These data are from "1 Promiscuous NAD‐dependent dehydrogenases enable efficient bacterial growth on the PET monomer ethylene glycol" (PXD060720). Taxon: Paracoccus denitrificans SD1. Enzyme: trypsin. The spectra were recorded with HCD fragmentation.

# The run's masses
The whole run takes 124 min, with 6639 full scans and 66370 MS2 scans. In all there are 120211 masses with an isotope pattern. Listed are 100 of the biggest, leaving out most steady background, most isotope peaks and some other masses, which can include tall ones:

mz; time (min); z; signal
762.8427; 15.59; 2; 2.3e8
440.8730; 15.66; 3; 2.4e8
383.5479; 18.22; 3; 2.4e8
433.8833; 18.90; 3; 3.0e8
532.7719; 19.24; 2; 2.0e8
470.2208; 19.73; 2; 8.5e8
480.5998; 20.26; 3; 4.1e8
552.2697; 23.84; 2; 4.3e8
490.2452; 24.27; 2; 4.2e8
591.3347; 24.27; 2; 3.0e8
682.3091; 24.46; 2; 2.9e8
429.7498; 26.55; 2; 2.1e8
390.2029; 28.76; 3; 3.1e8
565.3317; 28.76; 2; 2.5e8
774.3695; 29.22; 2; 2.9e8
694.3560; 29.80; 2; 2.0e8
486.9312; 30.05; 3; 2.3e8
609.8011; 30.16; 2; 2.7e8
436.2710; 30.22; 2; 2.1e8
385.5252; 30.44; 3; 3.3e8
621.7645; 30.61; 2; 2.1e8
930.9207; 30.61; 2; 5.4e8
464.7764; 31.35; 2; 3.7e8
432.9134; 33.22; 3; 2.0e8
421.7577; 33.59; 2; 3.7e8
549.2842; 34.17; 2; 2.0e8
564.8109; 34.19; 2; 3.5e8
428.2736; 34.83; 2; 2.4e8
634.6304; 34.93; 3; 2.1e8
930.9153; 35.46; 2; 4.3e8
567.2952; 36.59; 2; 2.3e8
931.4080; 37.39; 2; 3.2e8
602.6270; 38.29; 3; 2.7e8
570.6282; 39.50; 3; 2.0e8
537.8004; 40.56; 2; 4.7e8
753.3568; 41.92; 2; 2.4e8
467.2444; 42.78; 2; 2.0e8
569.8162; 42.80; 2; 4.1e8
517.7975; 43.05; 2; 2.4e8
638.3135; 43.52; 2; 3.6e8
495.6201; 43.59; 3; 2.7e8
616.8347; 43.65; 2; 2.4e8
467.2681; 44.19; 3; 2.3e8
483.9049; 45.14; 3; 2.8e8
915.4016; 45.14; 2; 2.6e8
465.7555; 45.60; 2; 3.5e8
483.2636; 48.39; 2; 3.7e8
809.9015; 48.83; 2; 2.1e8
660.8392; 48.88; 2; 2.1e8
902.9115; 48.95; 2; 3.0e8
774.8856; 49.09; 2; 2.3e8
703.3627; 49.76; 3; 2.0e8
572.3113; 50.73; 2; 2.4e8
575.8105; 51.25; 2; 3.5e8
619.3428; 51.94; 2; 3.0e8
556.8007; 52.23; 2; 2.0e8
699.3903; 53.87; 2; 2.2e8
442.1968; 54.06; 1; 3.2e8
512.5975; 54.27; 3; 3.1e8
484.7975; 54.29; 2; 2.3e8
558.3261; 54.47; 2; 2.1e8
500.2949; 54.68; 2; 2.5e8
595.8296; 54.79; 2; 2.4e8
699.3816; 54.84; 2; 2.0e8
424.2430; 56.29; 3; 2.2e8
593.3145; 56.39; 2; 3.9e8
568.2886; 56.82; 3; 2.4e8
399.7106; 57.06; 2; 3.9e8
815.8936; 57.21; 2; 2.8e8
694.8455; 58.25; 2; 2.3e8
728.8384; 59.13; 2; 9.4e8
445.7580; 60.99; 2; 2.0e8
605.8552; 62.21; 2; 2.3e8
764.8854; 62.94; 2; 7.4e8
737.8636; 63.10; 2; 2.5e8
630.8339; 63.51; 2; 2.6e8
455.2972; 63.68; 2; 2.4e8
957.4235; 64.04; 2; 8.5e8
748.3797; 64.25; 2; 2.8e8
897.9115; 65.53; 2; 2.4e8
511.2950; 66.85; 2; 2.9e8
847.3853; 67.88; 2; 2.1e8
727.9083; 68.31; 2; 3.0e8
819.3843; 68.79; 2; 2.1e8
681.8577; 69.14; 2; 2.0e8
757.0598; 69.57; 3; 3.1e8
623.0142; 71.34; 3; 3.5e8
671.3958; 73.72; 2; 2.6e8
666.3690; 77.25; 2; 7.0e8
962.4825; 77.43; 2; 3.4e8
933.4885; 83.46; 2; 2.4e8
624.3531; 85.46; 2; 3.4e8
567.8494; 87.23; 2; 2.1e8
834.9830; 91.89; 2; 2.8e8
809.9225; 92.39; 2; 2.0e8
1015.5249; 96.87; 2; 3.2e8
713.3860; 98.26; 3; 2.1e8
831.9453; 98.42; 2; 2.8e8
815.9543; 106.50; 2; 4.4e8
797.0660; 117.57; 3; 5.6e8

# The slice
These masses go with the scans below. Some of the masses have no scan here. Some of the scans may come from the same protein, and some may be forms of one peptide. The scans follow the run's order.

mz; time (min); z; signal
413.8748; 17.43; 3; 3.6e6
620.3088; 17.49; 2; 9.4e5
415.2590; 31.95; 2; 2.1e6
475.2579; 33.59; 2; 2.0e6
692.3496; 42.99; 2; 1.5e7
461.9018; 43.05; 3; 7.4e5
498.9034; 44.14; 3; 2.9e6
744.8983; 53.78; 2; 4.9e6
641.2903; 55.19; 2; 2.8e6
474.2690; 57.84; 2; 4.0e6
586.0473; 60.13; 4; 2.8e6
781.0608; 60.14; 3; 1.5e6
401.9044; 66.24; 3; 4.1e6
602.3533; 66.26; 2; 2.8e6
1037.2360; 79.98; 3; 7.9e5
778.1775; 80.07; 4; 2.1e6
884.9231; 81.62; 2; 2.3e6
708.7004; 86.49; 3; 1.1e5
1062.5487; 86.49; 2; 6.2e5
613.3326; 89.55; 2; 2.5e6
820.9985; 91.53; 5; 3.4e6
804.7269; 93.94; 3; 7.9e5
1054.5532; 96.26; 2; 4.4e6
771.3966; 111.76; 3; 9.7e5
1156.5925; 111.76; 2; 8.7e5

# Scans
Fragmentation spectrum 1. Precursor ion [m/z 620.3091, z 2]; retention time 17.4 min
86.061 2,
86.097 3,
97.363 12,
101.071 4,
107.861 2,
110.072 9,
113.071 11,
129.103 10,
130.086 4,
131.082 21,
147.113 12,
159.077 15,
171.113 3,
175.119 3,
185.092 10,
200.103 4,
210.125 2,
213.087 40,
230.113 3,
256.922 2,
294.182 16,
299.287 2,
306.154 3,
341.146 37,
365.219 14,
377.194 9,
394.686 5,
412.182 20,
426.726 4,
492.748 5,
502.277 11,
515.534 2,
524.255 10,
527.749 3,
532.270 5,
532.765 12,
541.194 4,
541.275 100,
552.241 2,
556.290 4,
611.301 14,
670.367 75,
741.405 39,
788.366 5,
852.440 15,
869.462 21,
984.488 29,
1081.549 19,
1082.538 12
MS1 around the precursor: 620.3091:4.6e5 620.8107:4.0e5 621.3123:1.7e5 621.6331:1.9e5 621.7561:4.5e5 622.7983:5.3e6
Best hit: GTPDQAPAHAFK
Chance of being right: 99%
Peak annotations:
541.275,y10++
670.367,y6
213.087,int. PD
741.405,y7
341.146,int. PDQ
984.488,y9
131.082,a2
869.462,y8
412.182,int. PDQA
1081.549,y10
294.182,y2
159.077,b2
852.440,y8-NH3
365.219,y3
611.301,p-H2O++
532.765,y10-NH3++
147.113,y1
502.277,y4
185.092,int. PD-CO
129.103,y1-H2O
110.072,imm H
377.194,int. APAH
532.270,y10-H2O++
492.748,y9++
556.290,y5-NH3
426.726,y8-NH3++
200.103,int. QA
101.071,imm Q
130.086,y1-NH3
306.154,int. PAH
552.241,b6-H2O

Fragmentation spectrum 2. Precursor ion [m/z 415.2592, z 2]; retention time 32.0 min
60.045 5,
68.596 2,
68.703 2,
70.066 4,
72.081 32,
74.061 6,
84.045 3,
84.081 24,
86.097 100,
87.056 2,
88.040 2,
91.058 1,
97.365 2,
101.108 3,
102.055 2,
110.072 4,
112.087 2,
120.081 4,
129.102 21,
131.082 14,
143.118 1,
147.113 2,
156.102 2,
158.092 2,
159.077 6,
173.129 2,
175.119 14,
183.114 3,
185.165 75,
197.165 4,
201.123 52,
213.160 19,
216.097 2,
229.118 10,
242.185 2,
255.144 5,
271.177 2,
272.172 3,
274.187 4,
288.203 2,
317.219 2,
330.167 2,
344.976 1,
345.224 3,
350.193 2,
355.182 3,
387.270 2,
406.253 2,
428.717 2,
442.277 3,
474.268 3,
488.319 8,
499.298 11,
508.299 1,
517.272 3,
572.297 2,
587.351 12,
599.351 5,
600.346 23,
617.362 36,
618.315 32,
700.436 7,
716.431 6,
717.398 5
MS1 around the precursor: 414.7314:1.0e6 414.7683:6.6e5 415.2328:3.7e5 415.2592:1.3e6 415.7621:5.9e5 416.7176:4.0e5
Best hit: LVETVIR
Chance of being right: 90%
Peak annotations:
86.097,imm L/I
185.165,a2
201.123,int. TV
617.362,y5
72.081,imm V
213.160,b2
175.119,y1
488.319,y4
74.061,imm T
716.431,y6
599.351,y5-H2O
84.045,imm E-H2O
183.114,int. TV-H2O
288.203,y2
271.177,y2-NH3
173.129,int. TV-CO
387.270,y3
158.092,y1-NH3
112.087,imm R-NH3
102.055,imm E
406.253,p-H2O++
Likely interfering peptide: DITGGLPR [z=2] - b2 229.118, y2 272.172, b3 330.167, y4 442.277, y5 499.298, y6 600.346

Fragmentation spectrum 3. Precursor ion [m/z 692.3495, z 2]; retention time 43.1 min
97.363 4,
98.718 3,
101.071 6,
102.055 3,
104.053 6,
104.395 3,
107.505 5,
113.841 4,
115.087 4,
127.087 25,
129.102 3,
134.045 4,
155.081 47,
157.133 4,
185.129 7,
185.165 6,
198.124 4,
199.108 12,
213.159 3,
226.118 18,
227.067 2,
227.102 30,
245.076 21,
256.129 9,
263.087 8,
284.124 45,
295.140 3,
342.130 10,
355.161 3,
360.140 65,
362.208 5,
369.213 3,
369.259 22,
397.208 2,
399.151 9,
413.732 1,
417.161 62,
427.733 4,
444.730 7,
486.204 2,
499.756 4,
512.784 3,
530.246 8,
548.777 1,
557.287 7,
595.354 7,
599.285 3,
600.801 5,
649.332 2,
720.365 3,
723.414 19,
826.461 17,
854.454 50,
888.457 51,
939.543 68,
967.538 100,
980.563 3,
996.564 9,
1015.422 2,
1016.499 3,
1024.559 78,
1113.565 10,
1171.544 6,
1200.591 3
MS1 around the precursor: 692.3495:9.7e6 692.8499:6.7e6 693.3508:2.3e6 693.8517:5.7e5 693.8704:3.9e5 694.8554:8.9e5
Best hit: IVRPEQMIGPED
Chance of being right: 99%
Peak annotations:
967.538,b8
1024.559,b9
939.543,a8
360.140,y3
417.161,y4
854.454,b7
155.081,int. GP
284.124,int. GPE
227.102,int. PE
127.087,int. GP-CO
369.259,b3
245.076,y2-H2O
723.414,b6
826.461,a7
199.108,int. PE-CO
342.130,y3-H2O
399.151,y4-H2O
996.564,a9
530.246,y5
263.087,y2
595.354,b5
185.165,a2
1171.544,y10
101.071,imm Q
104.053,imm M
362.208,b6++
134.045,y1
427.733,b7++
599.285,int. PEQMI
512.784,b9++
355.161,int. PEQ
102.055,imm E
213.159,b2
486.204,int. PEQM
397.208,int. IGPE

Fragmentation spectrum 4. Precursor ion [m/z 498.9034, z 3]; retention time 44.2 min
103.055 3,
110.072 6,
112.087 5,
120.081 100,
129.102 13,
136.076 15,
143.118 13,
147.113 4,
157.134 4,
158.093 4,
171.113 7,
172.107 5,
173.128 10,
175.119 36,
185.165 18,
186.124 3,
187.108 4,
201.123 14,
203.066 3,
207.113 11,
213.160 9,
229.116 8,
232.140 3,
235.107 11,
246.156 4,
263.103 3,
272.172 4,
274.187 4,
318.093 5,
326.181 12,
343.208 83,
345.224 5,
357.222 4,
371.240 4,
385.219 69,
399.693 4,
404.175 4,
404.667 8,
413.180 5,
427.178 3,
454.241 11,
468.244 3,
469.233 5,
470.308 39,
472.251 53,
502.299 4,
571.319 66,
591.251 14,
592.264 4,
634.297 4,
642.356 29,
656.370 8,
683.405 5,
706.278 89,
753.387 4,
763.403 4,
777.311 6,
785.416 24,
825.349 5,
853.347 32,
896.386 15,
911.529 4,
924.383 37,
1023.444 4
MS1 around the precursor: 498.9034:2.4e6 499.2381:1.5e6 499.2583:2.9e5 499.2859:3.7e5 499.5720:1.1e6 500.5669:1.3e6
Best hit: GRDFDDFAVEPAR
Chance of being right: 99%
Peak annotations:
120.081,imm F
706.278,b6
343.208,y3
571.319,y5
472.251,y4
924.383,b8
175.119,y1
853.347,b7
642.356,y6
896.386,a8
591.251,b5
143.118,int. AV-CO
326.181,y3-NH3
235.107,int. DF-CO
454.241,y4-H2O
171.113,int. AV
172.107,y3++
825.349,a7
112.087,imm R-NH3
158.093,y1-NH3
246.156,y2
1023.444,b9
427.178,b7++
263.103,int. DF

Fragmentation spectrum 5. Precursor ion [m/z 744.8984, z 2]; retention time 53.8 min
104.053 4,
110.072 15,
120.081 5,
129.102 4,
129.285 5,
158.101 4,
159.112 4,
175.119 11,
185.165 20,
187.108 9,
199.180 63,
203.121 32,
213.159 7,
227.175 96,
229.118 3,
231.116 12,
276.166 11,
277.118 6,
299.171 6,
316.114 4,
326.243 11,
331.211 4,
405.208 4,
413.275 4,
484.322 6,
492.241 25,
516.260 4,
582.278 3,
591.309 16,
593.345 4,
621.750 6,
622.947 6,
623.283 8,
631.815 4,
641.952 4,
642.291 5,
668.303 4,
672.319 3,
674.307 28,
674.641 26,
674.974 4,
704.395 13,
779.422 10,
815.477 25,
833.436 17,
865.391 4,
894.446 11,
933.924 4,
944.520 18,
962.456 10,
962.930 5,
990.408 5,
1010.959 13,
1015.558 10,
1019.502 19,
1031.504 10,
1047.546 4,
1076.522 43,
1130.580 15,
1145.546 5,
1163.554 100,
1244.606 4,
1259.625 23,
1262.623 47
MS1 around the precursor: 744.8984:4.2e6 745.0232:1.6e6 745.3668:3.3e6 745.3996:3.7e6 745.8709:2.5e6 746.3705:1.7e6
Best hit: LLVSGGEELVSETR
Chance of being right: 99%
Peak annotations:
1163.554,y11
227.175,b2
199.180,a2
1262.623,y12
1076.522,y10
492.241,y4
185.165,int. LV-CO
1019.502,y9
833.436,y7
591.309,y5
704.395,y6
326.243,b3
175.119,y1
276.166,y2
187.108,int. VS
213.159,int. LV
1145.546,y11-H2O
159.112,int. VS-CO
1244.606,y12-H2O
316.114,int. GEE
631.815,y12++
413.275,b4
405.208,y3
582.278,y11++
Likely interfering peptide: MVEDAEAPYPVLR [z=2] - b2 231.116, y4 484.322, y7 815.477, y8 944.520, y9 1015.558, y10 1130.580, y11 1259.625

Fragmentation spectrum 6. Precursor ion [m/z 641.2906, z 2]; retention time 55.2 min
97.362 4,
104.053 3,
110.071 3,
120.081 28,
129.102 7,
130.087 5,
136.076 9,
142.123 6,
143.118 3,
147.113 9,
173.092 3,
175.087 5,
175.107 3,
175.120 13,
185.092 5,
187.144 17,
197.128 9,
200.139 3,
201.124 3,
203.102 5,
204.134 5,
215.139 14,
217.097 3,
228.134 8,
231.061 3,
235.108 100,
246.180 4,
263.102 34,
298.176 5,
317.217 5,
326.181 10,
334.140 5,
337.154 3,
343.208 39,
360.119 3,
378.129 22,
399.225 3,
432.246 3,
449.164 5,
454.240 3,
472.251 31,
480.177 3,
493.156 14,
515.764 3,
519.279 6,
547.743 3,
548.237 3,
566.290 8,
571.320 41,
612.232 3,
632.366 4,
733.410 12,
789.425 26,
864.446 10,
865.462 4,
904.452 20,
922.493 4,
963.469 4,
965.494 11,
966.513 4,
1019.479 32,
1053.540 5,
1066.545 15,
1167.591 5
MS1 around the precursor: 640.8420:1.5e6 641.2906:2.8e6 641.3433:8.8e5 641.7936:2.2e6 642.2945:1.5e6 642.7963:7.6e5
Against scan 4, the neutral mass is about 213.12 Da lighter. Recurring here: that scan's y1, y3, y4 and y5. Shifted by that mass: that scan's b5 to 378.129 (b3 here), b6 to 493.156 (b4 here).
Best hit: DFDDFAVEPAR
Chance of being right: 99%
Peak annotations:
235.108,a2
571.320,y5
343.208,y3
263.102,b2
1019.479,y9
472.251,y4
120.081,imm F
789.425,y7
378.129,b3
904.452,y8
493.156,b4
175.120,y1
326.181,y3-NH3
449.164,int. DDFA
334.140,int. DFA
454.240,y4-H2O
231.061,int. DD
360.119,b3-H2O
Likely interfering peptide: ITTTMTLSDLGK [z=2] - y1 147.113, y2 204.134, b2 215.139, y3 317.217, y4 432.246, y5 519.279, y7 733.410, y8 864.446, y9 965.494, y10 1066.545, y11 1167.591

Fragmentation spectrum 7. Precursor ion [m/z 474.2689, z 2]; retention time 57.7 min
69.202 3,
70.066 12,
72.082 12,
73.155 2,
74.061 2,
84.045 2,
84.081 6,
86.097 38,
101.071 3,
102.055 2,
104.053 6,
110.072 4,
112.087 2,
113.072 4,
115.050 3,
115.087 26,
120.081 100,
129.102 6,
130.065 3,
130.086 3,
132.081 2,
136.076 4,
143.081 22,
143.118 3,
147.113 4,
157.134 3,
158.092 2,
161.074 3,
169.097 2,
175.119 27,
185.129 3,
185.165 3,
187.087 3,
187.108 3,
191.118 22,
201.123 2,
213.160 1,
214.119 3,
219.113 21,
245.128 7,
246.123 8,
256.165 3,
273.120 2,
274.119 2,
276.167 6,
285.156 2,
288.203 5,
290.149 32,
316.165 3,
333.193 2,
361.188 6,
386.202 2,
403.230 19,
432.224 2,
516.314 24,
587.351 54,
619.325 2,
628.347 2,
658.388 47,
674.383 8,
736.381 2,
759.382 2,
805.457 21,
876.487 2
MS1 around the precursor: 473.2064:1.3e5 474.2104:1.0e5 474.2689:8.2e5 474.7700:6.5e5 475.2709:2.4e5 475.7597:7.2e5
Best hit: AAFAALIDR
Chance of being right: 99%
Peak annotations:
120.081,imm F
587.351,y5
658.388,b7
86.097,imm L/I
290.149,b3
175.119,y1
115.087,a2
516.314,y4
191.118,int. AF-CO
143.081,b2
219.113,int. AF
805.457,y7
403.230,y3
361.188,b4
185.129,int. AL
256.165,int. AAL
157.134,int. AL-CO
112.087,imm R-NH3
432.224,b5
273.120,y2-NH3
333.193,a4
876.487,y8
386.202,y3-NH3
158.092,y1-NH3

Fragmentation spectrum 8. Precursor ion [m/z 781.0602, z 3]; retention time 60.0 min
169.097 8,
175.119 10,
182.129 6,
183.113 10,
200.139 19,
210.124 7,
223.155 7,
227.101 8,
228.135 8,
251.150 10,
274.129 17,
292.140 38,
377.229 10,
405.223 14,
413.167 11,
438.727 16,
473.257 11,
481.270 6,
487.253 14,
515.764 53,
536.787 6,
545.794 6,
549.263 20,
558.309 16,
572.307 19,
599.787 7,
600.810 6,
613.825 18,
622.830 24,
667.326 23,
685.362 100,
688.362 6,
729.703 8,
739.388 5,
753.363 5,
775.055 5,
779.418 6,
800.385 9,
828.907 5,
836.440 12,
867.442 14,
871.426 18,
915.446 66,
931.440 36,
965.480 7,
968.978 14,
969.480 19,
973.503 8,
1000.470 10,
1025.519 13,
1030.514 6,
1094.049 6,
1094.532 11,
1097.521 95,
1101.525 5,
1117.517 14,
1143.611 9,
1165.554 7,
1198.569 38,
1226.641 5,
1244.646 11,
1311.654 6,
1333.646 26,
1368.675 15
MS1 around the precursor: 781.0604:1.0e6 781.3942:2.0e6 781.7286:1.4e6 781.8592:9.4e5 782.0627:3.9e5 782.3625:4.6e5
Best hit: GPHIFNLGHGITPEADPENVAR
Chance of being right: 99%
Peak annotations:
685.362,y6
1097.521,y10
515.764,b10++
1198.569,y11
292.140,b3
622.830,b12++
549.263,y10++
572.307,b11++
200.139,int. NL-CO
969.480,y18++ isotope
871.426,y8
613.825,b12-H2O++
274.129,b3-H2O
1368.675,y13
487.253,b9++
405.223,b4
968.978,y18++
1025.519,y19++
836.440,b8
413.167,int. PEAD
1244.646,b12
251.150,int. HI
1000.470,y9
377.229,a4
175.119,y1
1143.611,b11
800.385,y7
227.101,int. PE
729.703,y20+++
228.135,int. NL
973.503,b9
223.155,int. HI-CO
599.787,y11++
1030.514,b10
1094.049,y20++
779.418,b7
1311.654,y12
828.907,b16++
753.363,y14++
1226.641,b12-H2O
775.055,p-H2O+++

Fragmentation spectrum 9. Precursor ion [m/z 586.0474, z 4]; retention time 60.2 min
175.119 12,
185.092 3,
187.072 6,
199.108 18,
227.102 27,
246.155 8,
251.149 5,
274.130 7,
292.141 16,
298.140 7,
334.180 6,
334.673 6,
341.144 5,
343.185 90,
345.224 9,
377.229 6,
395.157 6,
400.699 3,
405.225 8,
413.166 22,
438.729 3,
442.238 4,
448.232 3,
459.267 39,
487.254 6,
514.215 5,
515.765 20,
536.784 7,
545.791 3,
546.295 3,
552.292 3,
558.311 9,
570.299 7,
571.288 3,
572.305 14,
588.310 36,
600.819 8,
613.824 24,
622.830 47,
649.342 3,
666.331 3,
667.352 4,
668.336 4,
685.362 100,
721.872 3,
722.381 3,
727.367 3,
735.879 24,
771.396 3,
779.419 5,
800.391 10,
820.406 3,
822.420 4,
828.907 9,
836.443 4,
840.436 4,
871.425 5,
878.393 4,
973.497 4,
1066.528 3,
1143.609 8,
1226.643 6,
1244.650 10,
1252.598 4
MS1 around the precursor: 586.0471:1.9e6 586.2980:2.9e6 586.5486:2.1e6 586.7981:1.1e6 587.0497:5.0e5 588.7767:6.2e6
The same neutral mass as scan 8, in a different charge state and at about the same time. Shared peaks include scan 8's b11++, b12, b12++, b16++, y1, y6, y7 and y8.
Best hit: GPHIFNLGHGITPEADPENVAR
Chance of being right: 99%
Peak annotations:
685.362,y6
343.185,y6++
622.830,b12++
459.267,y4
588.310,y5
227.102,int. PE
613.824,b12-H2O++
735.879,b14++
413.166,int. PEAD
515.765,b10++
199.108,int. TP
292.141,b3
572.305,b11++
175.119,y1
1244.650,b12
800.391,y7
828.907,b16++
345.224,y3
1143.609,b11
405.225,b4
246.155,y2
274.130,b3-H2O
298.140,int. PEA
570.299,y5-H2O
334.673,y6-NH3++
334.180,y6-H2O++
187.072,int. AD
1226.643,b12-H2O
487.254,b9++
377.229,a4
871.425,y8
341.144,int. PEN
779.419,b7
251.149,int. HI
668.336,y6-NH3
973.497,b9
836.443,b8
442.238,y4-NH3
667.352,y6-H2O
771.396,b15++
552.292,b5
571.288,y5-NH3
400.699,y7++
666.331,b6
727.367,b14-NH3++

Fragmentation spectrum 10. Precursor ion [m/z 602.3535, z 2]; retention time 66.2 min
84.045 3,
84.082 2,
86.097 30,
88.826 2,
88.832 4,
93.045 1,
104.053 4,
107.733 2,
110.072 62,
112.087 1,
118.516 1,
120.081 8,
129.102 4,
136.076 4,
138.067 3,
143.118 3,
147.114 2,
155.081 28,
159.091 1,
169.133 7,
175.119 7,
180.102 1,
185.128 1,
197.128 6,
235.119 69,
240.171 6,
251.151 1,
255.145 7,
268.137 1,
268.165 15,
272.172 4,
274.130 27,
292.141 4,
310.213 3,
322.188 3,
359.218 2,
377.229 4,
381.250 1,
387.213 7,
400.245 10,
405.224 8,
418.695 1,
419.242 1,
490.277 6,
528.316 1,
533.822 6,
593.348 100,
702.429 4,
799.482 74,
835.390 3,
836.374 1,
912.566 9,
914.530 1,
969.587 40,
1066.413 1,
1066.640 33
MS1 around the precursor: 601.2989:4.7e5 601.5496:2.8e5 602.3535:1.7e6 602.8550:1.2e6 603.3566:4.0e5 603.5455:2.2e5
Best hit: HPGIPVIAFPR
Chance of being right: 99%
Peak annotations:
593.348,p-H2O++
799.482,y7
235.119,b2
110.072,imm H
969.587,y9
1066.640,y10
86.097,imm L/I
155.081,int. PG
274.130,b3-H2O
268.165,int. PGI
400.245,y7++
912.566,y8
120.081,imm F
405.224,b4
169.133,int. PV-CO
175.119,y1
387.213,b4-H2O
255.145,y2-NH3
197.128,int. PV
533.822,y10++
490.277,y4
272.172,y2
377.229,a4
702.429,y6
292.141,b3
310.213,int. IPV
914.530,b9-H2O
381.250,int. PVIA
528.316,int. PVIAF
185.128,int. IA
419.242,y3
112.087,imm R-NH3

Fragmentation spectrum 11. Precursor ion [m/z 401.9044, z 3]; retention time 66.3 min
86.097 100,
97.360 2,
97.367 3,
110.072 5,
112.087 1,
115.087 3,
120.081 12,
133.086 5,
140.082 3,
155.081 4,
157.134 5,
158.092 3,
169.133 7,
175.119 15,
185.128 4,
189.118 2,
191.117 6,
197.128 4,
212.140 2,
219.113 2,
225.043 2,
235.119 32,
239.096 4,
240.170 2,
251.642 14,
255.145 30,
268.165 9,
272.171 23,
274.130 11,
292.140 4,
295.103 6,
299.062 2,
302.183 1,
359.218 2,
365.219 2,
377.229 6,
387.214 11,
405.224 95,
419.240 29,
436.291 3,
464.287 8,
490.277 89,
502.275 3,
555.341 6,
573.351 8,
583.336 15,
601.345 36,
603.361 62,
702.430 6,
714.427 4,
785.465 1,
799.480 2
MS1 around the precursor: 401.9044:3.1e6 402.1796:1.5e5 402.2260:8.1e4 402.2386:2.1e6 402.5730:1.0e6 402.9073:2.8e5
The same neutral mass as scan 10, at another charge and at about the same time. Shared peaks include scan 10's b3, b4, y1, y2, y3, y4, y6 and y7.
Best hit: HPGIPVIAFPR
Chance of being right: 99%
Peak annotations:
86.097,imm L/I
405.224,b4
490.277,y4
603.361,y5
601.345,b6
235.119,b2
255.145,y2-NH3
419.240,y3
272.171,y2
175.119,y1
583.336,b6-H2O
251.642,b5++
120.081,imm F
274.130,b3-H2O
387.214,b4-H2O
268.165,int. PGI
573.351,a6
464.287,int. PGIPV
169.133,int. PV-CO
191.117,int. AF-CO
377.229,a4
702.430,y6
110.072,imm H
157.134,int. IA-CO
185.128,int. IA
197.128,int. PV
155.081,int. PG
714.427,b7
292.140,b3
502.275,b5
158.092,y1-NH3
365.219,int. PGIP
219.113,int. AF
799.480,y7
112.087,imm R-NH3
302.183,y5++
785.465,b8

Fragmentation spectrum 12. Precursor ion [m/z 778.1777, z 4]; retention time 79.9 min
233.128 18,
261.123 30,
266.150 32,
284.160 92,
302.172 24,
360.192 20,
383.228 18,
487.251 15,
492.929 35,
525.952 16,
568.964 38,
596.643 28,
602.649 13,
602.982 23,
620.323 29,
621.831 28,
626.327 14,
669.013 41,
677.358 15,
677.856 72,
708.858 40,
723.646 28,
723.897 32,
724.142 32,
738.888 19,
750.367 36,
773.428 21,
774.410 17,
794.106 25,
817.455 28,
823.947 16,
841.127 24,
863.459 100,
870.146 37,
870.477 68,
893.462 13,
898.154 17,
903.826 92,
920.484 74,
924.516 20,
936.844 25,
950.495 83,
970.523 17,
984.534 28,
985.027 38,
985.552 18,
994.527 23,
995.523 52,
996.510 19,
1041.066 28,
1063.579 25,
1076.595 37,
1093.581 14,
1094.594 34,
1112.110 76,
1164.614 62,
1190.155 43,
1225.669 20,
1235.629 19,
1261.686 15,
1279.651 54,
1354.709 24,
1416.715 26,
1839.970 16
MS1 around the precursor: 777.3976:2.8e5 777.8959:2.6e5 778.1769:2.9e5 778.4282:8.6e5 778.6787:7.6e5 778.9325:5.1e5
Best hit: LSTVTSAAGVAALKPAAAIHDTLSPVYETVR
Chance of being right: 99%
Peak annotations:
863.459,y7
284.160,b3-H2O
903.826,y27+++
950.495,y8
1112.110,y21++
920.484,y17++
870.477,y26+++ isotope
1164.614,y10
1279.651,y11
1190.155,y23++
708.858,y12++
985.027,y18++ isotope
1076.595,y20++
870.146,y26+++
817.455,y24+++
1041.066,y19++
984.534,y18++
1416.715,y12
1063.579,y9
936.844,y28+++
841.127,y25+++
302.172,b3
360.192,int. PVY
1225.669,y24++
383.228,b4-H2O
970.523,y29+++
1839.970,y17
487.251,y4-NH3

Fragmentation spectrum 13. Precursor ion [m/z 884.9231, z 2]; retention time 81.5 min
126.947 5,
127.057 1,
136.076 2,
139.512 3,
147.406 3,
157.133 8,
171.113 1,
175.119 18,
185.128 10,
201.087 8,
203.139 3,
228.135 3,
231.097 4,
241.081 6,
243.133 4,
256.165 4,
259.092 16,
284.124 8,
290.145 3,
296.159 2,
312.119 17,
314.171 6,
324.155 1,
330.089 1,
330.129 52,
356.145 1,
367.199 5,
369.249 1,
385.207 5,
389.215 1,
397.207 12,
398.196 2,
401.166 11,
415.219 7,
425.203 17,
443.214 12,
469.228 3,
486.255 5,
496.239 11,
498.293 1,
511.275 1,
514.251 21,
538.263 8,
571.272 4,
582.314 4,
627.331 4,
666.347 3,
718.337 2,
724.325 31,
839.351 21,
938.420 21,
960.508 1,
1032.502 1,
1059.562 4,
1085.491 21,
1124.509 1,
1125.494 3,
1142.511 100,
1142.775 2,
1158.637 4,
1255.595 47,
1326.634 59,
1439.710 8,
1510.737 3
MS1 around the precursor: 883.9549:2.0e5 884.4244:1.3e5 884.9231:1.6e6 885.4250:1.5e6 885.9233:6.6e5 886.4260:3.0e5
Best hit: EEAIALGFVDGETFDR
Chance of being right: 99%
Peak annotations:
1142.511,y10
1326.634,y12
330.129,b3
1255.595,y11
724.325,y6
938.420,y8
1085.491,y9
839.351,y7
514.251,b5
175.119,y1
312.119,b3-H2O
425.203,b4-H2O
259.092,b2
443.214,b4
496.239,b5-H2O
401.166,int. VDGE
185.128,int. AI
1439.710,y13
538.263,y4
157.133,int. AI-CO
201.087,int. EA
415.219,a4
241.081,b2-H2O
314.171,int. EAI
486.255,a5
385.207,int. EAIA
256.165,int. AIA
231.097,a2
627.331,b6
666.347,b7-H2O
290.145,y2
1125.494,y10-NH3
296.159,int. EAI-H2O
171.113,int. LG
1124.509,y10-H2O
369.249,int. AIAL
389.215,int. ALGF

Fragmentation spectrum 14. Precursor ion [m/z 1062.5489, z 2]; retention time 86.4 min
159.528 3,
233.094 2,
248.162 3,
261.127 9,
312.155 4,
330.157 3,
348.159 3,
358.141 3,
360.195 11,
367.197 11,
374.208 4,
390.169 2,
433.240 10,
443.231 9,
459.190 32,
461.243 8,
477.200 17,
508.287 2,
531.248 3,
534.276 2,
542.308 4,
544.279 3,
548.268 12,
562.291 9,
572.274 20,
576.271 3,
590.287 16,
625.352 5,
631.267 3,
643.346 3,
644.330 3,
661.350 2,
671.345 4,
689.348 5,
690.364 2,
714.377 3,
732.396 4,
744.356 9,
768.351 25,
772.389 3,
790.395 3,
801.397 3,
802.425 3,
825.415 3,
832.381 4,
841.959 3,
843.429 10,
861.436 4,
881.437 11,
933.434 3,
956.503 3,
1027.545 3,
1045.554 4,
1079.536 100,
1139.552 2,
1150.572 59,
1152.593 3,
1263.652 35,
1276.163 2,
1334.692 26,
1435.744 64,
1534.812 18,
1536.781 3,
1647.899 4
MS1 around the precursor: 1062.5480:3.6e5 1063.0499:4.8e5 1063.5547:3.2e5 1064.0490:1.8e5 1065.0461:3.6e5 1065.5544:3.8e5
Best hit: ESLM[Oxidation]LVTALAPTIGYDNATK
Chance of being right: 99%
Peak annotations:
1079.536,y10
1435.744,y14
1150.572,y11
1263.652,y12
459.190,b4-H2O
1334.692,y13
768.351,y7
572.274,b5-H2O
1534.812,y15
477.200,b4
590.287,b5
548.268,y5
881.437,y8
360.195,int. M[Oxidation]LV
433.240,y4
843.429,b8-H2O
261.127,int. LM[Oxidation]
562.291,a5
461.243,int. SLM[Oxidation]L
689.348,b6
625.352,b6-CH4SO
1647.899,y16
671.345,b6-H2O
312.155,b3-H2O
374.208,int. LM[Oxidation]L
861.436,b8
1045.554,b10
1027.545,b10-H2O
348.159,int. SLM[Oxidation]
790.395,b7
956.503,b9-H2O
772.389,b7-H2O
248.162,y2

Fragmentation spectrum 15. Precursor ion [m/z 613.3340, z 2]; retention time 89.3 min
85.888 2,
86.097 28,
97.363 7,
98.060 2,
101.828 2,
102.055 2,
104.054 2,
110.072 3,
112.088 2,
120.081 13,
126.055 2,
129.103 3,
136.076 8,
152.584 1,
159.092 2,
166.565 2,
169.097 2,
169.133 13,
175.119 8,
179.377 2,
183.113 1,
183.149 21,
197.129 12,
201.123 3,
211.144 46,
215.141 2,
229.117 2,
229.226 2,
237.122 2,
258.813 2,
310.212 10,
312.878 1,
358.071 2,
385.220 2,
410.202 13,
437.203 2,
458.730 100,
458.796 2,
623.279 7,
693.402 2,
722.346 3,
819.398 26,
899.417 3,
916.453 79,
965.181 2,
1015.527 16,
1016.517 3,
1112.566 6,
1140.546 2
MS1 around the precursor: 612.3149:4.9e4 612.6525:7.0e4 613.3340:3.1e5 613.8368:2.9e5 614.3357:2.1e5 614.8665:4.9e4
Best hit: LPVPPVWMMR
Chance of being right: 99%
Peak annotations:
458.730,y7++
916.453,y7
211.144,b2
86.097,imm L/I
819.398,y6
183.149,a2
1015.527,y8
410.202,y6++
169.133,int. PV-CO
197.129,int. PV
310.212,b3
175.119,y1
623.279,y4
1112.566,y9
722.346,y5
159.092,imm W
437.203,y3
104.054,imm M
112.088,imm R-NH3

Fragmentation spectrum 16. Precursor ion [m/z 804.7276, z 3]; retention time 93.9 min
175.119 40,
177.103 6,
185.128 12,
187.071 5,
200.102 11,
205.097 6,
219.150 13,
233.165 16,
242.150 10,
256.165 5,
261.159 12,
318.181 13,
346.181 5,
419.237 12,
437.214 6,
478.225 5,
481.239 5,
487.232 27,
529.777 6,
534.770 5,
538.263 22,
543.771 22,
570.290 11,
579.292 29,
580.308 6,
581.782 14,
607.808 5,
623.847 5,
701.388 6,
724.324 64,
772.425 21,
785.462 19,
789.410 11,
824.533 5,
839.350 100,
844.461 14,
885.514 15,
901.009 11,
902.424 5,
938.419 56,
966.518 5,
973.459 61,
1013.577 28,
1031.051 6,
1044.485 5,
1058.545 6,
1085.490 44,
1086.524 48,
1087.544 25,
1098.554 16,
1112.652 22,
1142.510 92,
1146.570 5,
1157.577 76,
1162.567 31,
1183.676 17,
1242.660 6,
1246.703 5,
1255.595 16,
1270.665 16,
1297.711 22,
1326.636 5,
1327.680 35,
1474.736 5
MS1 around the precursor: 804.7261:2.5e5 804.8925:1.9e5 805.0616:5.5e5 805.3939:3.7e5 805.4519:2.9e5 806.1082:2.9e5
Against scan 13, this peptide measures about 643.33 Da heavier. Shared peaks include scan 13's y4, y6, y7, y8, y9, y10, y11 and y12. Moved by the same mass: scan 13's b2 to 902.424 (b8 here), b3 to 973.459 (b9 here), b5 to 1157.577 (b11 here), b6 to 1270.665 (b12 here).
Best hit: N[Deamidated]GTTLREEAIALGFVDGETFDR
Chance of being right: 90%
Peak annotations:
839.350,y7
1142.510,y10
1157.577,b11
724.324,y6
973.459,b9
938.419,y8
1085.490,y9
175.119,y1
1327.680,b13
579.292,b11++
487.232,b9++
543.771,b10++
538.263,y4
1255.595,y11
1270.665,b12
318.181,int. LGF
185.128,int. AI
570.290,b11-H2O++
242.150,int. ALG
177.103,int. GF-CO
205.097,int. GF
437.214,y3
1242.660,a12
534.770,b10-H2O++
1326.636,y12
1474.736,b14
256.165,int. AIA
187.071,int. GE
478.225,b9-H2O++
902.424,b8

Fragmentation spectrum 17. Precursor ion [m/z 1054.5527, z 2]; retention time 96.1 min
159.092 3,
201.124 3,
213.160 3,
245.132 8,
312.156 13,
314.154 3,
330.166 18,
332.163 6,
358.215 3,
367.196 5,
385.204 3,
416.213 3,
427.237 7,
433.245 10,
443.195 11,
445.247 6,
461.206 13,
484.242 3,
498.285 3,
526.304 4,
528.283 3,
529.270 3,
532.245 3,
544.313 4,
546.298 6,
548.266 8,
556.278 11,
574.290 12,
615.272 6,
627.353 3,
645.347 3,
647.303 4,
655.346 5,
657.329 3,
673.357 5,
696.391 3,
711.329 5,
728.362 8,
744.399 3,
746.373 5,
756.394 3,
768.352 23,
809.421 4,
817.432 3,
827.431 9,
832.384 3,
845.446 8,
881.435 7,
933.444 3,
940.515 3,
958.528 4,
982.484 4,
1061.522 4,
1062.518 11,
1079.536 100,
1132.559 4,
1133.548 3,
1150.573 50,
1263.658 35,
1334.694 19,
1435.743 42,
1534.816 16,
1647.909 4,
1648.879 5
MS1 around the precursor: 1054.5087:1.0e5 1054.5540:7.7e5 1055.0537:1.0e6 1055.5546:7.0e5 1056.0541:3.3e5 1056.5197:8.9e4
Relative to scan 14, the neutral mass is about 15.99 Da lighter. Shared peaks include that scan's y8, y10, y11, y12, y13, y14, y15 and y16. Shifted by that mass: that scan's b4 to 461.206, b5 to 574.290, b6 to 673.357, b8 to 845.446.
Best hit: ESLMLVTALAPTIGYDNATK
Chance of being right: 99%
Peak annotations:
1079.536,y10
1150.573,y11
1435.743,y14
1263.658,y12
768.352,y7
1334.694,y13
330.166,b3
1534.816,y15
461.206,b4
312.156,b3-H2O
574.290,b5
556.278,b5-H2O
1062.518,y10-NH3
443.195,b4-H2O
433.245,y4
827.431,b8-H2O
845.446,b8
548.266,y5
245.132,int. LM
881.435,y8
332.163,int. SLM
445.247,int. SLML
546.298,a5
711.329,y6
673.357,b6
655.346,b6-H2O
1061.522,y10-H2O
1647.909,y16
647.303,int. PTIGYD
982.484,y9
1132.559,y11-H2O
958.528,b9
314.154,int. SLM-H2O
1133.548,y11-NH3
213.160,int. LV
756.394,b7-H2O
940.515,b9-H2O
201.124,int. SL
358.215,int. LML
416.213,y4-NH3

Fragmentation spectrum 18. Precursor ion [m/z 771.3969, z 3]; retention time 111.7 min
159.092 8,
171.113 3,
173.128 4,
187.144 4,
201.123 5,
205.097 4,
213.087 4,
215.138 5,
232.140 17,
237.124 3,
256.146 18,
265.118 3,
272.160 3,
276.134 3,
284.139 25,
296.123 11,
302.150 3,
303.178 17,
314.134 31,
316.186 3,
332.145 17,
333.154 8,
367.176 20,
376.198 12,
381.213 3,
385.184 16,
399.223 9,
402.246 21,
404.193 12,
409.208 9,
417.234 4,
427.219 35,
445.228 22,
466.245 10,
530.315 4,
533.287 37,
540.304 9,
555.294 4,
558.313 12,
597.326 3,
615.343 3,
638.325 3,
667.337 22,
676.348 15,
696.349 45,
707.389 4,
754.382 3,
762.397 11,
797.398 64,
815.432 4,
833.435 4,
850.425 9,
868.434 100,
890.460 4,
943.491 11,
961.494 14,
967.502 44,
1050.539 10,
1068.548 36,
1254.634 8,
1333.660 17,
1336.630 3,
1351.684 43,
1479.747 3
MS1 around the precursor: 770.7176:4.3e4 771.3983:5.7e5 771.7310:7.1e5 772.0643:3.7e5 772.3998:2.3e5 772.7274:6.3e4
Best hit: ETTLIGFAGAPWTVATYMVAGR
Chance of being right: 99%
Peak annotations:
868.434,y8
797.398,y7
696.349,y6
967.502,y9
1351.684,y12
533.287,y5
1068.548,y10
427.219,b4-H2O
314.134,b3-H2O
284.139,int. PW
667.337,y12-H2O++
445.228,b4
402.246,y4
367.176,int. PWT-H2O
256.146,int. PW-CO
332.145,b3
303.178,y3
1333.660,y12-H2O
232.140,y2
385.184,int. PWT
676.348,y12++
961.494,b10
558.313,b5
943.491,b10-H2O
762.397,b7
1050.539,y10-H2O
850.425,y8-H2O
540.304,b5-H2O
1254.634,y11
333.154,int. GFAG
159.092,imm W
215.138,int. TL
201.123,int. TV
173.128,int. TV-CO
213.087,b2-H2O
833.435,b8
417.234,a4
890.460,b9
815.432,b8-H2O
205.097,int. GF
555.294,int. PWTVA
530.315,a5
187.144,int. TL-CO
265.118,int. TY
276.134,int. GFA
171.113,int. IG
316.186,int. TTL
272.160,int. TVA
237.124,int. TY-CO
597.326,b6-H2O
1479.747,y14

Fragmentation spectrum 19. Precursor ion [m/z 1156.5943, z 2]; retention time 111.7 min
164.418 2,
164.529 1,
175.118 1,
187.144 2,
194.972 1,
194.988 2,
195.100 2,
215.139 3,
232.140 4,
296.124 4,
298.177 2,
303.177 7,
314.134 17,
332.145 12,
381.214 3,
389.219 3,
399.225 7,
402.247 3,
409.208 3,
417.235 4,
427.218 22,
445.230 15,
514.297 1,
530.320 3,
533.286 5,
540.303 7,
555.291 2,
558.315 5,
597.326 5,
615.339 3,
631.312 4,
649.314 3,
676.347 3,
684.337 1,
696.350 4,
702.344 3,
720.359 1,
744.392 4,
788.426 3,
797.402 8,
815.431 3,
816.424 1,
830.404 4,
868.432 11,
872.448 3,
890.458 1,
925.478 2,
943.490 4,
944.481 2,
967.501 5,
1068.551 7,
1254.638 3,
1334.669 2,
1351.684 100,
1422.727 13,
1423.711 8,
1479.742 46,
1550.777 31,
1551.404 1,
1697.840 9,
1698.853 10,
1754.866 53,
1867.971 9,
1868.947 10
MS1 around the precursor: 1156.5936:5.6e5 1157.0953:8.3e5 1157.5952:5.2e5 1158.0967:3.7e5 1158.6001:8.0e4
The same neutral mass as scan 18, at another charge and at about the same time. Recurring here: that scan's y7, y8, y9, y10, y11, y12, y12++ and y14.
Best hit: ETTLIGFAGAPWTVATYMVAGR
Chance of being right: 99%
Peak annotations:
1351.684,y12
1754.866,y17
1479.742,y14
1550.777,y15
427.218,b4-H2O
314.134,b3-H2O
445.230,b4
1422.727,y13
332.145,b3
868.432,y8
1698.853,y16 isotope
1697.840,y16
1867.971,y18
797.402,y7
1068.551,y10
540.303,b5-H2O
303.177,y3
597.326,b6-H2O
558.315,b5
967.501,y9
533.286,y5
744.392,b7-H2O
232.140,y2
943.490,b10-H2O
417.235,a4
696.350,y6
530.320,a5
872.448,b9-H2O
215.139,int. TL
402.247,y4
815.431,b8-H2O
615.339,b6
676.347,y12++
389.219,int. IGFA
1254.638,y11
187.144,int. TL-CO
1334.669,y12-NH3
555.291,int. PWTVA
925.478,y18-H2O++
890.458,b9
175.118,y1

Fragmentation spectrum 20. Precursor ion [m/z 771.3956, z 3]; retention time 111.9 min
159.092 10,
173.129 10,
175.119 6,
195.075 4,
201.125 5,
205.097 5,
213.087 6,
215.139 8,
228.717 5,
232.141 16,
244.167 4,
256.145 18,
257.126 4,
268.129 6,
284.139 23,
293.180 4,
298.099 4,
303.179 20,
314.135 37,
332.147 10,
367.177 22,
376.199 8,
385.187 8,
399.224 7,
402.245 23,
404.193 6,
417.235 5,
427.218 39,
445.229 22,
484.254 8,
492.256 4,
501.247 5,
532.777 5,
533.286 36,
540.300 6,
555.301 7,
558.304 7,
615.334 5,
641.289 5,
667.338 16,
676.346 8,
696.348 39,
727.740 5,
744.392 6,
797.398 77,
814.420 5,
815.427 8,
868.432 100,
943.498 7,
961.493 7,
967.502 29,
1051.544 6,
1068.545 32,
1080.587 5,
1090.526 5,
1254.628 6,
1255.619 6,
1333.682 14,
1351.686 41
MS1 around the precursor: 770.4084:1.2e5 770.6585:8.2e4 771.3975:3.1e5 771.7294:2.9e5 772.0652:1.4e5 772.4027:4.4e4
The same precursor as scan 18 and at about the same time. Recurring here: that scan's y6, y7, y8, y9, y10, y11, y12 and y12++.
Best hit: ETTLIGFAGAPWTVATYMVAGR
Chance of being right: 99%
Peak annotations:
868.432,y8
797.398,y7
1351.686,y12
427.218,b4-H2O
696.348,y6
314.135,b3-H2O
533.286,y5
1068.545,y10
967.502,y9
284.139,int. PW
402.245,y4
367.177,int. PWT-H2O
445.229,b4
303.179,y3
256.145,int. PW-CO
232.141,y2
667.338,y12-H2O++
1333.682,y12-H2O
159.092,imm W
332.147,b3
215.139,int. TL
385.187,int. PWT
815.427,b8-H2O
484.254,y9++
676.346,y12++
961.493,b10
943.498,b10-H2O
558.304,b5
744.392,b7-H2O
175.119,y1
540.300,b5-H2O
213.087,b2-H2O
1254.628,y11
417.235,a4
615.334,b6
205.097,int. GF

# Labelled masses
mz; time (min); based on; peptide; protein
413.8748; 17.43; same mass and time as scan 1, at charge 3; GTPDQAPAHAFK; hemE
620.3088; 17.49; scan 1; GTPDQAPAHAFK; hemE
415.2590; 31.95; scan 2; LVETVIR; -
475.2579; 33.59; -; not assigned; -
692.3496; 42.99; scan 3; IVRPEQMIGPED; fumC
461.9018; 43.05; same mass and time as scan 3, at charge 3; IVRPEQMIGPED; fumC
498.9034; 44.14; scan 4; GRDFDDFAVEPAR; hemE
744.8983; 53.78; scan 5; LLVSGGEELVSETR; hemE
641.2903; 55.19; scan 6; DFDDFAVEPAR; hemE
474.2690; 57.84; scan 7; AAFAALIDR; hemE
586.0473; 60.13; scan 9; GPHIFNLGHGITPEADPENVAR; hemE
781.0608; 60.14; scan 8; GPHIFNLGHGITPEADPENVAR; hemE
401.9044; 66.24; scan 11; HPGIPVIAFPR; hemE
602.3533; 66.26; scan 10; HPGIPVIAFPR; hemE
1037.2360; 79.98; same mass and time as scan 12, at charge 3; LSTVTSAAGVAALKPAAAIHDTLSPVYETVR; hemE
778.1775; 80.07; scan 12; LSTVTSAAGVAALKPAAAIHDTLSPVYETVR; hemE
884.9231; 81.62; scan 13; EEAIALGFVDGETFDR; fumC
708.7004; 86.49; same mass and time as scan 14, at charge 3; ESLM[Oxidation]LVTALAPTIGYDNATK; fumC
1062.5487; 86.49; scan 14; ESLM[Oxidation]LVTALAPTIGYDNATK; fumC
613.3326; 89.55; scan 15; LPVPPVWMMR; hemE
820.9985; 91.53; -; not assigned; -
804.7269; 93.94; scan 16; N[Deamidated]GTTLREEAIALGFVDGETFDR; fumC
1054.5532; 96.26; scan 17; ESLMLVTALAPTIGYDNATK; fumC
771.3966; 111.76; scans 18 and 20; ETTLIGFAGAPWTVATYMVAGR; hemE
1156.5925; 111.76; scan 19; ETTLIGFAGAPWTVATYMVAGR; hemE

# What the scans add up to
- Scans 1, 4, 5, 6, 7, 8, 9, 10, 11, 12, 15, 18, 19 and 20: 10 peptides of Uroporphyrinogen decarboxylase (hemE, A1B852). These scans cover residues 15-24, 96-126, 135-168, 173-181, 213-225, 235-245, 292-305 and 314-335 of its 342 residues.
- Scans 3, 13, 14, 16 and 17: 4 peptides of Fumarate hydratase class II (fumC, A1B3A9). These scans cover residues 405-424 and 432-465 of its 465 residues.